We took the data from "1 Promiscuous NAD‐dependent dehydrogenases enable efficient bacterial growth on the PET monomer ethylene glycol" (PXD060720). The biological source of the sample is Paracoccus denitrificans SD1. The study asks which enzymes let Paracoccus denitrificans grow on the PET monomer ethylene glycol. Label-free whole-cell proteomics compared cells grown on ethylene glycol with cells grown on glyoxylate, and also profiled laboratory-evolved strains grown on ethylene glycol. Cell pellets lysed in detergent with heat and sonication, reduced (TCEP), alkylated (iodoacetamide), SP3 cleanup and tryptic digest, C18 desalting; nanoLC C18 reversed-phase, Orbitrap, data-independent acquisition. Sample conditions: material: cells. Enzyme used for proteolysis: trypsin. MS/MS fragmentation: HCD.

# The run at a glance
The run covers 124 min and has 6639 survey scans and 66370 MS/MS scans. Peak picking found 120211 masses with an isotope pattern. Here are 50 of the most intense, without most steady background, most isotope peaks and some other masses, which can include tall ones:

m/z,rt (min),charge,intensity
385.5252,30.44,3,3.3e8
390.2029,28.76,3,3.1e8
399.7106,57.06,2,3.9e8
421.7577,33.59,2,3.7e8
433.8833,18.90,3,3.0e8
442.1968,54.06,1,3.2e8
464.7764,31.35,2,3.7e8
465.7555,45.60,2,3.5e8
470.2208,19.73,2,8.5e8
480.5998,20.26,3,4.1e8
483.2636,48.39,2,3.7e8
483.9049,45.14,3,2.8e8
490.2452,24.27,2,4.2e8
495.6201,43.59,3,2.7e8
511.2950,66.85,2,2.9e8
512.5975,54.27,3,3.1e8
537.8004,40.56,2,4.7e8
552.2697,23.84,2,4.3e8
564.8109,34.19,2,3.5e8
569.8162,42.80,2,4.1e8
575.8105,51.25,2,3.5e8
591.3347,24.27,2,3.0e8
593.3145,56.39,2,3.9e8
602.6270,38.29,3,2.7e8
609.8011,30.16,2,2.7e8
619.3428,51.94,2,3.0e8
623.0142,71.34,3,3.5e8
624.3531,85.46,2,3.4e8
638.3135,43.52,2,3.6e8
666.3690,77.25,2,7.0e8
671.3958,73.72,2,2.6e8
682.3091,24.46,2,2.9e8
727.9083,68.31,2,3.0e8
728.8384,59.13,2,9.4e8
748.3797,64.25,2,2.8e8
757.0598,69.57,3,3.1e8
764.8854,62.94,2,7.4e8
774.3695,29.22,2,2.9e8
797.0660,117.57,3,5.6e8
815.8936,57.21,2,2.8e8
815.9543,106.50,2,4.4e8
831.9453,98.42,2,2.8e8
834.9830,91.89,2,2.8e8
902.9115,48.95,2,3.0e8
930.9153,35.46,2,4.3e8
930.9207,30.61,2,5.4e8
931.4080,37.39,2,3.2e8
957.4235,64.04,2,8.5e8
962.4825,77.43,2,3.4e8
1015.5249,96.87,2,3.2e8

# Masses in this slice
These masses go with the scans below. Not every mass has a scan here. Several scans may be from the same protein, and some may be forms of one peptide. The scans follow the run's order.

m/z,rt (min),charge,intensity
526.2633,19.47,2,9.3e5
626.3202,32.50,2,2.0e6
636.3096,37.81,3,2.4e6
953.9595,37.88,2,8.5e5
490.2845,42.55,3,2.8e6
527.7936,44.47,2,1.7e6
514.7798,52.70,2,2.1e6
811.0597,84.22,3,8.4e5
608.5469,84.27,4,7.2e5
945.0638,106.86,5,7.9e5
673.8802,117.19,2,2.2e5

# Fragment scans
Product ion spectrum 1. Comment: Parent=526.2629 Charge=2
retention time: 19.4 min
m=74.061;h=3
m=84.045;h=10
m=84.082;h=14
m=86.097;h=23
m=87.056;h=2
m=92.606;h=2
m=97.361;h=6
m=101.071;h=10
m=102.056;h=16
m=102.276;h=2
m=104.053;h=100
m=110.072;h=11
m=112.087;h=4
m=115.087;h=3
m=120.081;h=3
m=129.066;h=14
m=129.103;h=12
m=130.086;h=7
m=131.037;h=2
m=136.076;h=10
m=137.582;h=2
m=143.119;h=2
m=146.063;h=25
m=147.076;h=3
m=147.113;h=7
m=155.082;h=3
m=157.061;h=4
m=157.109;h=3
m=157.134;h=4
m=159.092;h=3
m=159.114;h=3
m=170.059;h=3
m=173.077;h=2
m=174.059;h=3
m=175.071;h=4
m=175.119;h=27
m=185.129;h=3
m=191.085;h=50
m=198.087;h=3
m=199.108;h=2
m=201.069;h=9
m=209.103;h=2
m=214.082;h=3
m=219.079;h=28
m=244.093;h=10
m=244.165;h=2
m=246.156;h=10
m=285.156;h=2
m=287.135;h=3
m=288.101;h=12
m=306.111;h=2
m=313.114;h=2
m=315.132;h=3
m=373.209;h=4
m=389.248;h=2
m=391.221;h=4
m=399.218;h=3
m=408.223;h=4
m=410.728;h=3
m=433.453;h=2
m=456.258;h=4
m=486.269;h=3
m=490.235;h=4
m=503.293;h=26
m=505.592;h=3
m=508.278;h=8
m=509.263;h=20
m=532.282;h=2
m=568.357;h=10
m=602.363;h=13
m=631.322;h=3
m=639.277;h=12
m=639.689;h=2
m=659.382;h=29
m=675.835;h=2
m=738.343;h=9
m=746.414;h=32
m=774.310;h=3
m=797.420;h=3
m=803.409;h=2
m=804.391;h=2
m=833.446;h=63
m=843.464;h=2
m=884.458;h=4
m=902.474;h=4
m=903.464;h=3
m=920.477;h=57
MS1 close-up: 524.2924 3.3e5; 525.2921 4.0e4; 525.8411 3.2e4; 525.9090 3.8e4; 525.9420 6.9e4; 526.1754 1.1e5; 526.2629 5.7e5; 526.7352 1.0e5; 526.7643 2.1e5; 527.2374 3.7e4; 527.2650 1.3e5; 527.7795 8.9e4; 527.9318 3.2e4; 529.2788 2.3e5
Best candidate: MSSSGVNTLR
Assignment confidence: firm, 99%
Peak labels:
mz,ion
104.053,M immonium
833.446,y(8)
920.477,y(9)
191.085,a(2)
746.414,y(7)
659.382,y(6)
219.079,b(2)
175.119,y(1)
503.293,y(4)
86.097,L/I immonium
602.363,y(5)
288.101,b(3)-H2O
201.069,b(2)-H2O
175.071,int. SS
112.087,R-NH3 immonium
157.061,int. SS-H2O
902.474,y(9)-H2O
408.223,y(8)-H2O(2+)
147.076,int. SS-CO
74.061,T immonium
157.109,y(1)-H2O
486.269,y(4)-NH3
389.248,y(3)
87.056,N immonium
306.111,b(3)

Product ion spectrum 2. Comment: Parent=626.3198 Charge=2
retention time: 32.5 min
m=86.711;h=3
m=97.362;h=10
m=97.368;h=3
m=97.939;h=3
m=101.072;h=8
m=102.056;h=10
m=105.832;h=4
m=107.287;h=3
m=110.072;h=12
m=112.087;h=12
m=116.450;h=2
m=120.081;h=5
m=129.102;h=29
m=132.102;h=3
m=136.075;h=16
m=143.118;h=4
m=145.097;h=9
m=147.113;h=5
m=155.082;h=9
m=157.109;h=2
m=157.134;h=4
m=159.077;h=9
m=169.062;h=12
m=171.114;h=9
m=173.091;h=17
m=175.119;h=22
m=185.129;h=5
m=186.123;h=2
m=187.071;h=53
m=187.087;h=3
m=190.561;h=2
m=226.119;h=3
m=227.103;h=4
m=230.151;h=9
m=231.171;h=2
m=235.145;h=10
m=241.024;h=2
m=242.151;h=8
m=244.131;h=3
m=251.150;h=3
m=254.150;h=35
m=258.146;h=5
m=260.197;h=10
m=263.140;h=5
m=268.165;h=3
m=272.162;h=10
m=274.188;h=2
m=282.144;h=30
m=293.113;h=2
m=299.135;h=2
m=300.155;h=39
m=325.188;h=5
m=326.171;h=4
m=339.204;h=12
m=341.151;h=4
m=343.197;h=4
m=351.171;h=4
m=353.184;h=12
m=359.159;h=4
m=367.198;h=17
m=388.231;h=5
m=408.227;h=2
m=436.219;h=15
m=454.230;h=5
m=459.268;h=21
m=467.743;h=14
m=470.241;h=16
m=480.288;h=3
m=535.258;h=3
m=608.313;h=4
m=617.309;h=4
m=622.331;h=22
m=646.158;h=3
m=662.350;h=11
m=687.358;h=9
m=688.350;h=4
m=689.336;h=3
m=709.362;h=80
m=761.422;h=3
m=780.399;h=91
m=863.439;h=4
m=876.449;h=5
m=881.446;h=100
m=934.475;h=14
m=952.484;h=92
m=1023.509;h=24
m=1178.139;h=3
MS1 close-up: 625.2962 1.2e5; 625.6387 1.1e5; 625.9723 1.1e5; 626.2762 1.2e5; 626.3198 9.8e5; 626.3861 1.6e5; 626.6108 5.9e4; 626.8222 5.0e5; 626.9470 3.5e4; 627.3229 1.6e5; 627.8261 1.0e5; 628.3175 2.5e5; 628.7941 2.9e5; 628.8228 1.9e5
Best candidate: EGIATASYANVR
Assignment confidence: firm, 99%
Peak labels:
mz,ion
881.446,y(8)
952.484,y(9)
780.399,y(7)
709.362,y(6)
187.071,b(2)
300.155,b(3)
282.144,b(3)-H2O
622.331,y(5)
175.119,y(1)
459.268,y(4)
173.091,int. AT
136.075,Y immonium
467.743,y(9)-H2O(2+)
934.475,y(9)-H2O
112.087,R-NH3 immonium
169.062,b(2)-H2O
353.184,b(4)-H2O
102.056,a(1)
272.162,a(3)
155.082,int. AT-H2O
171.114,int. GI
159.077,a(2)
145.097,int. AT-CO
242.151,int. GIA
388.231,y(3)
454.230,b(5)-H2O
185.129,int. IA
157.134,int. IA-CO
143.118,int. GI-CO
343.197,int. GIAT
863.439,y(8)-H2O
617.309,precursor-H2O(2+)
226.119,int. ATA-H2O
244.131,int. ATA
274.188,y(2)
157.109,y(1)-H2O

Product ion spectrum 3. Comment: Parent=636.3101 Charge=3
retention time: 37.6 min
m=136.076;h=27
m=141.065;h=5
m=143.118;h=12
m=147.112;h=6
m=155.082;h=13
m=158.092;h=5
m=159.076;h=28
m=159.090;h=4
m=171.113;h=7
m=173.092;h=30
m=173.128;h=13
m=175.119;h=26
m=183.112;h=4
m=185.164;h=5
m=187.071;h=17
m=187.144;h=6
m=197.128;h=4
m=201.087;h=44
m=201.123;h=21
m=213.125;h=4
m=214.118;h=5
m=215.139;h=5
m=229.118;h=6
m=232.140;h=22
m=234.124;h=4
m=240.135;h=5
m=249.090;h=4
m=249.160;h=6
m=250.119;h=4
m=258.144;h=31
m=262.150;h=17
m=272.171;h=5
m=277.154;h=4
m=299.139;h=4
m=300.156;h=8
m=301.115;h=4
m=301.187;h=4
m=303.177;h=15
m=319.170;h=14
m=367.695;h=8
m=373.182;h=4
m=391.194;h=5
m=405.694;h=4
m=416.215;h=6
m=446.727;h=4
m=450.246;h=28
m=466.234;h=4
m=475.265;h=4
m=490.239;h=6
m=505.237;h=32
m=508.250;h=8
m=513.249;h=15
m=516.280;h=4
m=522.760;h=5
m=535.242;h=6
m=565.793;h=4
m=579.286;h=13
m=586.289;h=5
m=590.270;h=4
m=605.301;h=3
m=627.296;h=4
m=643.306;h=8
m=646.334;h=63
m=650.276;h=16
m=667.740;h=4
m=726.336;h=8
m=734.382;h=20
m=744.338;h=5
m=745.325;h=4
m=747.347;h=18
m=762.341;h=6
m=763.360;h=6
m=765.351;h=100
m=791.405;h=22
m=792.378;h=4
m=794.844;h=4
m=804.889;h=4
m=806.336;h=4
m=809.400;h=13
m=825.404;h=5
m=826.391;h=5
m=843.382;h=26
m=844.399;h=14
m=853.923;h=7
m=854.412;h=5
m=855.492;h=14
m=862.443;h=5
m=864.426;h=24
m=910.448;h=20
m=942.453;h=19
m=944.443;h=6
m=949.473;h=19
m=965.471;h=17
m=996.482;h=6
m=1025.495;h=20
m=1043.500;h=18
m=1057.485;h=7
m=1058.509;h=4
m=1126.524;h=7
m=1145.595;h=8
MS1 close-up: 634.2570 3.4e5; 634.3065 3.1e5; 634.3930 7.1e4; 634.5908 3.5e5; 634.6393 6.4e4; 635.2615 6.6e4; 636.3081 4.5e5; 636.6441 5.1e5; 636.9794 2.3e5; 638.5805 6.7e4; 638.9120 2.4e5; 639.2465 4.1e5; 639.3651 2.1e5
Best candidate: GENFGKEPVGTGPYAVER
Assignment confidence: good, 90%
Peak labels:
mz,ion
159.076,a(2)
136.076,Y immonium
175.119,y(1)
791.405,y(7)
734.382,y(6)
949.473,y(9)
187.071,b(2)
319.170,y(5)(2+)
367.695,y(6)(2+)
508.250,b(10)(2+)
1145.595,y(11)
762.341,b(7)
158.092,y(1)-NH3
301.115,b(3)
446.727,y(8)(2+)
627.296,b(13)-NH3(2+)
466.234,y(9)-H2O(2+)

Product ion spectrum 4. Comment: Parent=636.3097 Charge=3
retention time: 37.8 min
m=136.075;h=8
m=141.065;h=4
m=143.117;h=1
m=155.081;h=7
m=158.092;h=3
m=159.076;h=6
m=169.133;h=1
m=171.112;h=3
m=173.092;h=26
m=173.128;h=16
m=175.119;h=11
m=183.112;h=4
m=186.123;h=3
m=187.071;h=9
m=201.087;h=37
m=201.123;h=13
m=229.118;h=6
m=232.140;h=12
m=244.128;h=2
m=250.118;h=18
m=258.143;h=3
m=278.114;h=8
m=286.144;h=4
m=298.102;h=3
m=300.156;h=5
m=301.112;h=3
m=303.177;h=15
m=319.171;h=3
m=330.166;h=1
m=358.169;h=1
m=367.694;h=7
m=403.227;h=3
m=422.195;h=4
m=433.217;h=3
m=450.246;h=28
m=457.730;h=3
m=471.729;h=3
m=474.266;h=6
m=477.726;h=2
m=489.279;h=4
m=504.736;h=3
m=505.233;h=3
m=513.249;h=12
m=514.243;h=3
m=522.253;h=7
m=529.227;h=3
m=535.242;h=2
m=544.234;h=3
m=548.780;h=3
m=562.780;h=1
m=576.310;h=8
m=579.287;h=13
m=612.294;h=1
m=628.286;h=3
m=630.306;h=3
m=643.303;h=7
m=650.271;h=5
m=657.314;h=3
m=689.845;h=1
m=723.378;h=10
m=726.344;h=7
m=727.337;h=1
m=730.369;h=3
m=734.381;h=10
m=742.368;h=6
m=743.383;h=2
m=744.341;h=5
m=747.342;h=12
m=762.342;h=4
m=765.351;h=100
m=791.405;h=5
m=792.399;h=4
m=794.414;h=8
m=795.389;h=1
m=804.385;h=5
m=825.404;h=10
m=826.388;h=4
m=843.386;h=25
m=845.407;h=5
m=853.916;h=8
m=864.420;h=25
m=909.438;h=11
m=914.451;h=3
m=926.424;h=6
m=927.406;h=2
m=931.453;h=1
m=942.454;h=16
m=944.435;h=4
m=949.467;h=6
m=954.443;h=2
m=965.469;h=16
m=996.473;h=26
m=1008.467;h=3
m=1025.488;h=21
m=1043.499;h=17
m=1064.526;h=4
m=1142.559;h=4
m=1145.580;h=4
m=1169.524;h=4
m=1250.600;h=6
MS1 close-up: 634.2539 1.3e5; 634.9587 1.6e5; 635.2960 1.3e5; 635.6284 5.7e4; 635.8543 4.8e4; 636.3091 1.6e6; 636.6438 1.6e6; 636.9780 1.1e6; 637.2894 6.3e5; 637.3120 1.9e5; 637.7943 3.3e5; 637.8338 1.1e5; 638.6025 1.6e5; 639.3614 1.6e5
Same precursor as scan 3 and at about the same time. Recurring here: scan 3's b(7), y(1), y(5)(2+), y(6), y(6)(2+), y(7), y(9) and y(11).
Best candidate: GENFGKEPVGTGPYAVER
Assignment confidence: good, 90%
Peak labels:
mz,ion
175.119,y(1)
734.381,y(6)
187.071,b(2)
136.075,Y immonium
367.694,y(6)(2+)
949.467,y(9)
474.266,y(4)
159.076,a(2)
791.405,y(7)
744.341,b(7)-H2O
762.342,b(7)
1145.580,y(11)
630.306,precursor-H2O(3+)
158.092,y(1)-NH3
730.369,y(14)(2+)
403.227,y(3)
301.112,b(3)
319.171,y(5)(2+)
795.389,y(15)-NH3(2+)
931.453,y(9)-H2O

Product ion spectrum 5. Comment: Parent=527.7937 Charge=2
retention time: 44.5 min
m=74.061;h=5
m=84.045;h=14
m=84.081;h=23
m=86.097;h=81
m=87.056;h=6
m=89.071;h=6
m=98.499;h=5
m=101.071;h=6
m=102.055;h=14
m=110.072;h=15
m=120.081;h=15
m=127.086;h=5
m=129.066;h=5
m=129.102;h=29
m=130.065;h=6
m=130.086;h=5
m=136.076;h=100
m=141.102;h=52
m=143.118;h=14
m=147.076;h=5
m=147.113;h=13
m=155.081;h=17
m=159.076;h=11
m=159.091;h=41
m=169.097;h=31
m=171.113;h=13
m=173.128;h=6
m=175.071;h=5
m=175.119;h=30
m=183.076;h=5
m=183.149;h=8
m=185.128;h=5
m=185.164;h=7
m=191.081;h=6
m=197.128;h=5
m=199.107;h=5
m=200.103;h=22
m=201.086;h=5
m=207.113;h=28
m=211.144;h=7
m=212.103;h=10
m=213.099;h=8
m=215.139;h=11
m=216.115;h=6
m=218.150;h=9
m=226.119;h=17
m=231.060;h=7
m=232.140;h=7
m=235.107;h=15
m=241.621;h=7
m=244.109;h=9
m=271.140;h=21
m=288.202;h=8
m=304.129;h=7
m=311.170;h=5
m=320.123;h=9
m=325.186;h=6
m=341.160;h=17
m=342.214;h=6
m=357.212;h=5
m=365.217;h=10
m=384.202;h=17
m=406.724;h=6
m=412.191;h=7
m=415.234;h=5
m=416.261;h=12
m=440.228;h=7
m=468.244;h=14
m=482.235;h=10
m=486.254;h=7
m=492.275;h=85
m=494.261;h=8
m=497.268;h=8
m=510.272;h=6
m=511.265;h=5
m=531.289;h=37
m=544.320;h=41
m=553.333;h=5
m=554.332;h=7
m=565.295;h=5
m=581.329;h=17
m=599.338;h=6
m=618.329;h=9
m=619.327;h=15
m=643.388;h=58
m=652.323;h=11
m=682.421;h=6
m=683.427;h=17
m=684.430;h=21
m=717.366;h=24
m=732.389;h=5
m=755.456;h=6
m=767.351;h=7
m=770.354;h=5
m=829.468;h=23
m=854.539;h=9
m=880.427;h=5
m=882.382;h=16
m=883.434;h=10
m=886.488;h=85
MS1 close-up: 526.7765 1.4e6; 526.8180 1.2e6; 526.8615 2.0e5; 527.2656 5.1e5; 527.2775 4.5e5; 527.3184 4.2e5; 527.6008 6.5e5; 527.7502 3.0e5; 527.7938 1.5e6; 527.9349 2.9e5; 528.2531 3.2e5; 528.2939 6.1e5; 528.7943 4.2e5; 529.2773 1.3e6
Best candidate: APGWVQQIR
Assignment confidence: firm, 99%
Peak labels:
mz,ion
886.488,y(7)
492.275,y(8)(2+)
86.097,L/I immonium
643.388,y(5)
141.102,a(2)
544.320,y(4)
159.091,W immonium
169.097,b(2)
175.119,y(1)
829.468,y(6)
341.160,int. PGW
226.119,b(3)
84.045,Q-NH3 immonium
416.261,y(3)
288.202,y(2)
440.228,int. PGWV
101.071,Q immonium
406.724,y(6)-NH3(2+)
511.265,b(5)
415.234,y(6)(2+)

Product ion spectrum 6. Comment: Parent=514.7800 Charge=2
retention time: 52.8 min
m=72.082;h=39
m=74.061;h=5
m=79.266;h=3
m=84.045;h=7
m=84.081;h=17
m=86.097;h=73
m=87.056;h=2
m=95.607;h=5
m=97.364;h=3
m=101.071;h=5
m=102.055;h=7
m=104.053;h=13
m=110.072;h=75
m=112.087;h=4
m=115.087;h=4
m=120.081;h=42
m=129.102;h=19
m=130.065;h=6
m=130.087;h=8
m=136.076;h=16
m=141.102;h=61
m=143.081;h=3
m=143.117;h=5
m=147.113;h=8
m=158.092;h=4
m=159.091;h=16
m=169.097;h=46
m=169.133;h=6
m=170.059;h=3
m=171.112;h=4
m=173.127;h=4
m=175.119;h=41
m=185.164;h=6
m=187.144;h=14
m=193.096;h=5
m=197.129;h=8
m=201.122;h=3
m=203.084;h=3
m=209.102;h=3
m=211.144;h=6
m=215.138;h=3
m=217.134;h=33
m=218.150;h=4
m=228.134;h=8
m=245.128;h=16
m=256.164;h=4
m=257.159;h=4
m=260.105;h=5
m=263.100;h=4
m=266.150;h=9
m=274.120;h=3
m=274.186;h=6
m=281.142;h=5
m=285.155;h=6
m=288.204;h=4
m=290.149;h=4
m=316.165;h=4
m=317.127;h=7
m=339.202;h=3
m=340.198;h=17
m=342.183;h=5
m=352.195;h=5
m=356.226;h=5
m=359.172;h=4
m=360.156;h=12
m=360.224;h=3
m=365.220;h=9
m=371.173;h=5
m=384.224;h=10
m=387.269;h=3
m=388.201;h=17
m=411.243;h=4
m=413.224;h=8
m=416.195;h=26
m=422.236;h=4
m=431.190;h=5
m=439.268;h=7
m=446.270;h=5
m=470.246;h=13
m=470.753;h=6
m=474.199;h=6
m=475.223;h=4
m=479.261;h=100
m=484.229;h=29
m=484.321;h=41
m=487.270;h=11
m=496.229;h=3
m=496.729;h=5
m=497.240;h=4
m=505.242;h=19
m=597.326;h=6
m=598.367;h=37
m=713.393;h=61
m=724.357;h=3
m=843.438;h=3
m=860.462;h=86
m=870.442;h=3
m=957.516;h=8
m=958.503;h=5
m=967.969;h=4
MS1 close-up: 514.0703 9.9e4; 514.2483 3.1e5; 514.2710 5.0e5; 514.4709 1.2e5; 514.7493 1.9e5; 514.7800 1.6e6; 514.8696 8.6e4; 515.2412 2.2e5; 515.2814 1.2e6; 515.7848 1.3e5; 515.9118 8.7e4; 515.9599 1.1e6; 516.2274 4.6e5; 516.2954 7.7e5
Best candidate: APFDNPLVR
Assignment confidence: firm, 99%
Peak labels:
mz,ion
479.261,y(8)(2+)
860.462,y(7)
86.097,L/I immonium
713.393,y(6)
141.102,a(2)
169.097,b(2)
120.081,F immonium
175.119,y(1)
484.321,y(4)
72.082,V immonium
598.367,y(5)
217.134,int. PF-CO
245.128,int. PF
360.156,int. PFD
957.516,y(8)
474.199,int. PFDN
211.144,int. PL
274.186,y(2)
431.190,b(4)
158.092,y(1)-NH3
316.165,b(3)
257.159,y(2)-NH3
263.100,int. FD
112.087,R-NH3 immonium
387.269,y(3)
843.438,y(7)-NH3
87.056,N immonium

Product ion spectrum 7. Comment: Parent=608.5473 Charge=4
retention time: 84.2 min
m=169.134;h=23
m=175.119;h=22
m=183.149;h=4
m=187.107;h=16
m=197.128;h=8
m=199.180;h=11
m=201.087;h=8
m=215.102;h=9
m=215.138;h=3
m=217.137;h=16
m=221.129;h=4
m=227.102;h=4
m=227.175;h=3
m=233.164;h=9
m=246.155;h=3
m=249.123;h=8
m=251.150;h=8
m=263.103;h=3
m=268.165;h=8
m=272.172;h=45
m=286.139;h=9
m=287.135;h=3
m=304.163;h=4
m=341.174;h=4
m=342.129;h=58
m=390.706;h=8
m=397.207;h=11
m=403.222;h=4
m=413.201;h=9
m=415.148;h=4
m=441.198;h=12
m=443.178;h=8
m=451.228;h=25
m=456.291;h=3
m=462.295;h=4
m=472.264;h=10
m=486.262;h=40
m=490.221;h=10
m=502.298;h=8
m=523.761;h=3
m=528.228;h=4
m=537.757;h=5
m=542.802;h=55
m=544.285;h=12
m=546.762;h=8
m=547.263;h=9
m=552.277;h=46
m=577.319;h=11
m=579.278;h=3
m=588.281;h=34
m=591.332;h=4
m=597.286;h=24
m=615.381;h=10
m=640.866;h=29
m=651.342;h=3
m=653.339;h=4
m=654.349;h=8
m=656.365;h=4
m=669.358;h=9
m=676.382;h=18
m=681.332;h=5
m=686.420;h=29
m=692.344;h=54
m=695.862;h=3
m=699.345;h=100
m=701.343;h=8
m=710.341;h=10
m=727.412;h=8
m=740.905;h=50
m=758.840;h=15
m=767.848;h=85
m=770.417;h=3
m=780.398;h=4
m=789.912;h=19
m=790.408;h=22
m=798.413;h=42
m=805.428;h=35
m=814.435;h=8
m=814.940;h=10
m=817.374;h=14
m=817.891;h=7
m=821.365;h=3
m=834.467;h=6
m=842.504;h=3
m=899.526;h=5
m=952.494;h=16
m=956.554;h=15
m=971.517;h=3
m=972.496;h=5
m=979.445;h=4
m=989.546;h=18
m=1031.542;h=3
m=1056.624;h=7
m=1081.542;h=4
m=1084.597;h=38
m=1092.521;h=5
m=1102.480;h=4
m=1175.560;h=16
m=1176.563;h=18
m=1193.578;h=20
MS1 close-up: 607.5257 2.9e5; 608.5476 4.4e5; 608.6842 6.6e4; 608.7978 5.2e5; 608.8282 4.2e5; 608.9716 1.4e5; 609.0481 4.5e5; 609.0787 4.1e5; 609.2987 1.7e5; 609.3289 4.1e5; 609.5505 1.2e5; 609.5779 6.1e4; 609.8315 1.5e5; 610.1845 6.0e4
Best candidate: DVAFHGGHGTLTPEDVVFTFER
Assignment confidence: firm, 99%
Peak labels:
mz,ion
699.345,y(5)
767.848,b(15)(2+)
342.129,int. PED
552.277,y(4)
798.413,y(6)
588.281,b(12)-H2O(2+)
451.228,y(3)
597.286,b(12)(2+)
175.119,y(1)
1193.578,b(12)
1176.563,b(12)-H2O isotope
1175.560,b(12)-H2O
187.107,a(2)
758.840,b(15)-H2O(2+)
817.374,b(16)(2+)
441.198,int. PEDV
490.221,b(10)(2+)
710.341,b(14)(2+)
215.102,b(2)
547.263,b(11)(2+) isotope
286.139,b(3)
443.178,int. TPED
546.762,b(11)(2+)
390.706,y(6)-H2O(2+)
1092.521,b(11)
537.757,b(11)-H2O(2+)
681.332,y(5)-H2O
979.445,b(10)
780.398,y(6)-H2O
304.163,y(2)
341.174,y(5)-H2O(2+)
287.135,y(2)-NH3
821.365,b(8)
Probably mixed in: RGPAPQNLHIPVAEFLDDTTIK (4+), giving y(4) 462.295, y(5) 577.319, y(6) 692.344, y(7) 805.428, y(8) 952.494, b(9) 971.517, y(9) 1081.542, b(10) 1084.597

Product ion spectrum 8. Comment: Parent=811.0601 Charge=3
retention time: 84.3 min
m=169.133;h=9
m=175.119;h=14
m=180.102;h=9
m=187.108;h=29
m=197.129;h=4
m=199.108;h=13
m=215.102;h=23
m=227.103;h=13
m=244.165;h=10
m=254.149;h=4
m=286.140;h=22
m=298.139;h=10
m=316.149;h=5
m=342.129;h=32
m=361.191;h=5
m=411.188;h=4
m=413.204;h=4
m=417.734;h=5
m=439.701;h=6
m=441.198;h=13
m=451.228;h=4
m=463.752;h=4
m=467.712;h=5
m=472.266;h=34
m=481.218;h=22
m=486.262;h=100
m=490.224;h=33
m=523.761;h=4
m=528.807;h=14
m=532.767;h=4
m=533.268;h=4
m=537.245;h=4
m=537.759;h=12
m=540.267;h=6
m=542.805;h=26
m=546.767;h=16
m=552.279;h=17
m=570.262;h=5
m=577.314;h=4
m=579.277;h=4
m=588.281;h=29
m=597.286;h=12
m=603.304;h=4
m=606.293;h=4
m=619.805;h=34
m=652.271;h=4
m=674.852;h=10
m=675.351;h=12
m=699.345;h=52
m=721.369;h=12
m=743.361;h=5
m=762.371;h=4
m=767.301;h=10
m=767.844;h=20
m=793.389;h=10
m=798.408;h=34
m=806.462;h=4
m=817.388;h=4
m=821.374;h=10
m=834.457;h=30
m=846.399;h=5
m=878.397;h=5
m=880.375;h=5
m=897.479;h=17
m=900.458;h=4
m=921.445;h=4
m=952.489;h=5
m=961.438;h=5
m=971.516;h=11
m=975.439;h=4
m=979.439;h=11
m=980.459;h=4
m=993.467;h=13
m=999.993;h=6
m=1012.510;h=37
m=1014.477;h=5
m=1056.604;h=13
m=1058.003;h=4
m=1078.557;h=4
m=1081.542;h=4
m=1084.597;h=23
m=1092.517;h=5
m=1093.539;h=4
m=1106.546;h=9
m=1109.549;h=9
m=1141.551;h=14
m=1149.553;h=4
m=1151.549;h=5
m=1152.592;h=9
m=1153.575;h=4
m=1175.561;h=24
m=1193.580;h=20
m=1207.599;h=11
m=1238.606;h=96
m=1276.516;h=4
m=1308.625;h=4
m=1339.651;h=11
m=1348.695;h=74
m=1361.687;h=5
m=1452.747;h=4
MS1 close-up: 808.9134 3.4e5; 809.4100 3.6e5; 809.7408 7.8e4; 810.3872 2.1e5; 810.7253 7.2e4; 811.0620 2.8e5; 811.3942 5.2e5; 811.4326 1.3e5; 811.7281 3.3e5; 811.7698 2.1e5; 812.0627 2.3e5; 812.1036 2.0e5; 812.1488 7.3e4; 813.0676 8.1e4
Same neutral mass as scan 7, at another charge and at about the same time. The peaks in common include that scan's b(12)(2+), b(15)(2+), b(16)(2+), y(1), y(3), y(4), y(5) and y(6).
Best candidate: DVAFHGGHGTLTPEDVVFTFER
Assignment confidence: firm, 99%
Peak labels:
mz,ion
1238.606,y(10)
699.345,y(5)
1012.510,y(8)
619.805,y(10)(2+)
798.408,y(6)
490.224,b(10)(2+)
342.129,int. PED
187.108,a(2)
588.281,b(12)-H2O(2+)
1175.561,b(12)-H2O
215.102,b(2)
286.140,b(3)
481.218,b(10)-H2O(2+)
767.844,b(15)(2+)
1193.580,b(12)
897.479,y(7)
552.279,y(4)
546.767,b(11)(2+)
175.119,y(1)
1141.551,y(9)
441.198,int. PEDV
227.103,int. PE
199.108,int. TP
597.286,b(12)(2+)
537.759,b(11)-H2O(2+)
1339.651,y(11)
979.439,b(10)
821.374,b(8)
999.993,y(18)(2+)
439.701,b(9)(2+)
540.267,int. PEDVV
1092.517,b(11)
570.262,b(5)
878.397,b(9)
961.438,b(10)-H2O
451.228,y(3)
1452.747,y(12)
1149.553,y(21)-H2O(2+)
411.188,b(8)(2+)
817.388,b(16)(2+)
Probably mixed in: RGPAPQNLHIPVAEFLDDTTIK (3+), giving b(7) 721.369, b(8) 834.457, b(9) 971.516, y(9) 1081.542, b(10) 1084.597, y(12) 1348.695

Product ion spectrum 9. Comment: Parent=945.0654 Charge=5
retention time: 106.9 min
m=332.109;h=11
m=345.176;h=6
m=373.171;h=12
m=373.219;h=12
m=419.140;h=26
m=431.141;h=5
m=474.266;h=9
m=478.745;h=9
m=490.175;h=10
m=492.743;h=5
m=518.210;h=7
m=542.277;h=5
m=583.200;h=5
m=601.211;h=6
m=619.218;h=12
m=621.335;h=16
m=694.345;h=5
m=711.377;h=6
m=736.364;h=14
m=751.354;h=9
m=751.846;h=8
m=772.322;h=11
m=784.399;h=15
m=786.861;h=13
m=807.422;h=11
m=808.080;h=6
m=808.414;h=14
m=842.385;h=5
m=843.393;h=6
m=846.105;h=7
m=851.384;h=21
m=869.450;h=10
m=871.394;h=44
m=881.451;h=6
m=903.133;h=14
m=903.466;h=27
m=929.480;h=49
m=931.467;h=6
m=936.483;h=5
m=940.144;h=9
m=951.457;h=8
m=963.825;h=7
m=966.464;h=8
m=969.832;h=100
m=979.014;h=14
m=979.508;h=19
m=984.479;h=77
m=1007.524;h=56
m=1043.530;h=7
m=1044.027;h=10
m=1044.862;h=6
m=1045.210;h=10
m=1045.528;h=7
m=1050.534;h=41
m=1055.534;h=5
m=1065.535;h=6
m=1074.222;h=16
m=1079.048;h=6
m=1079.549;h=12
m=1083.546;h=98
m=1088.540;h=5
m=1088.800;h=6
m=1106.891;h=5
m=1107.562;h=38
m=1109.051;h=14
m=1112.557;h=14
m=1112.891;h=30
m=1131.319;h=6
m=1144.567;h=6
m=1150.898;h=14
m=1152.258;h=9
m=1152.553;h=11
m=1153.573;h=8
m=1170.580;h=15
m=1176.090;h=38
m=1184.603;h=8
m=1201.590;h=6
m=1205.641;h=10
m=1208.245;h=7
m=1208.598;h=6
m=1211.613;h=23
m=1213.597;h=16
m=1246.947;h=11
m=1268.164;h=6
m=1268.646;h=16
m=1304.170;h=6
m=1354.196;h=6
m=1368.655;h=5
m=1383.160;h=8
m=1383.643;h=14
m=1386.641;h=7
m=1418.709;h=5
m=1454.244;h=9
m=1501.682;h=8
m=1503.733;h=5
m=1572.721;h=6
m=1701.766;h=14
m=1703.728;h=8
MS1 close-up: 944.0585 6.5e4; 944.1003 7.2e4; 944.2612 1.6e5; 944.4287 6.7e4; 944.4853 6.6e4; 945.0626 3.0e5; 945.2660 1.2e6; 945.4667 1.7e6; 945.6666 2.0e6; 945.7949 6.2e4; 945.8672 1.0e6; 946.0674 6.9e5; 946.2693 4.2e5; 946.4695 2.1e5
Best candidate: no confident match

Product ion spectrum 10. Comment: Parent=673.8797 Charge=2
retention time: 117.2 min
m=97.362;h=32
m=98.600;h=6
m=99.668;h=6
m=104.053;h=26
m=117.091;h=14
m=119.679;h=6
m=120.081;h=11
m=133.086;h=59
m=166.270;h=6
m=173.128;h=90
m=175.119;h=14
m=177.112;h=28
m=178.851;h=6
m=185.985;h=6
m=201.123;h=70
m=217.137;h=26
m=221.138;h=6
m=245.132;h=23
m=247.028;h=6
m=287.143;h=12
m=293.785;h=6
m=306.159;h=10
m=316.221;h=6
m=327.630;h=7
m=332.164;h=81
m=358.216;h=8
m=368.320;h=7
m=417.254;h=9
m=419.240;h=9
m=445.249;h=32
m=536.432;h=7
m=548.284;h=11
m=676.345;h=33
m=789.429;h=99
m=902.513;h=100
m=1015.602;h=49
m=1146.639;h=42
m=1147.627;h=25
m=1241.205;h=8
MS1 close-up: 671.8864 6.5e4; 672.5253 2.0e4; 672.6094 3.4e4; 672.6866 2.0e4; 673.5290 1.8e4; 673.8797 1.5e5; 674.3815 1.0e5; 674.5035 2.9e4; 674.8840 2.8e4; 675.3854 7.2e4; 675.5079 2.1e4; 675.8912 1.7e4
Best candidate: SIMLILQELMR
Assignment confidence: firm, 99%
Peak labels:
mz,ion
902.513,y(7)
789.429,y(6)
173.128,a(2)
332.164,b(3)
201.123,b(2)
1015.602,y(8)
1146.639,y(9)
676.345,y(5)
445.249,b(4)
104.053,M immonium
217.137,int. IM-CO
245.132,int. IM
175.119,y(1)
548.284,y(4)
306.159,y(2)
417.254,a(4)
419.240,y(3)
358.216,int. IML

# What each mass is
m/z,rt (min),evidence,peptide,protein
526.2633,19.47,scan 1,MSSSGVNTLR,"Extracellular solute-binding protein, family 5 (A1AYK9)"
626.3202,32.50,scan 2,EGIATASYANVR,"Extracellular solute-binding protein, family 5 (A1AYK9)"
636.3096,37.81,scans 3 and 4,GENFGKEPVGTGPYAVER,"Extracellular solute-binding protein, family 5 (A1AYK9)"
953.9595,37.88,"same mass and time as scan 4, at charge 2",GENFGKEPVGTGPYAVER,"Extracellular solute-binding protein, family 5 (A1AYK9)"
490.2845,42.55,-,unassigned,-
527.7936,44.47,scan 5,APGWVQQIR,"Extracellular solute-binding protein, family 5 (A1AYK9)"
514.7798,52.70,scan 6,APFDNPLVR,"Extracellular solute-binding protein, family 5 (A1AYK9)"
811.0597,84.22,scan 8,DVAFHGGHGTLTPEDVVFTFER,"Extracellular solute-binding protein, family 5 (A1AYK9)"
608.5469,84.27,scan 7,DVAFHGGHGTLTPEDVVFTFER,"Extracellular solute-binding protein, family 5 (A1AYK9)"
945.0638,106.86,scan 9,unassigned,-
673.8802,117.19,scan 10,SIMLILQELMR,"Extracellular solute-binding protein, family 5 (A1AYK9)"

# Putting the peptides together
- Scans 1, 2, 3, 4, 5, 6, 7, 8 and 10: 7 peptides of Extracellular solute-binding protein, family 5 (Pden_0239, A1AYK9). These scans cover residues 107-128, 132-143, 186-213, 255-263, 289-297 and 377-387 of its 529 residues.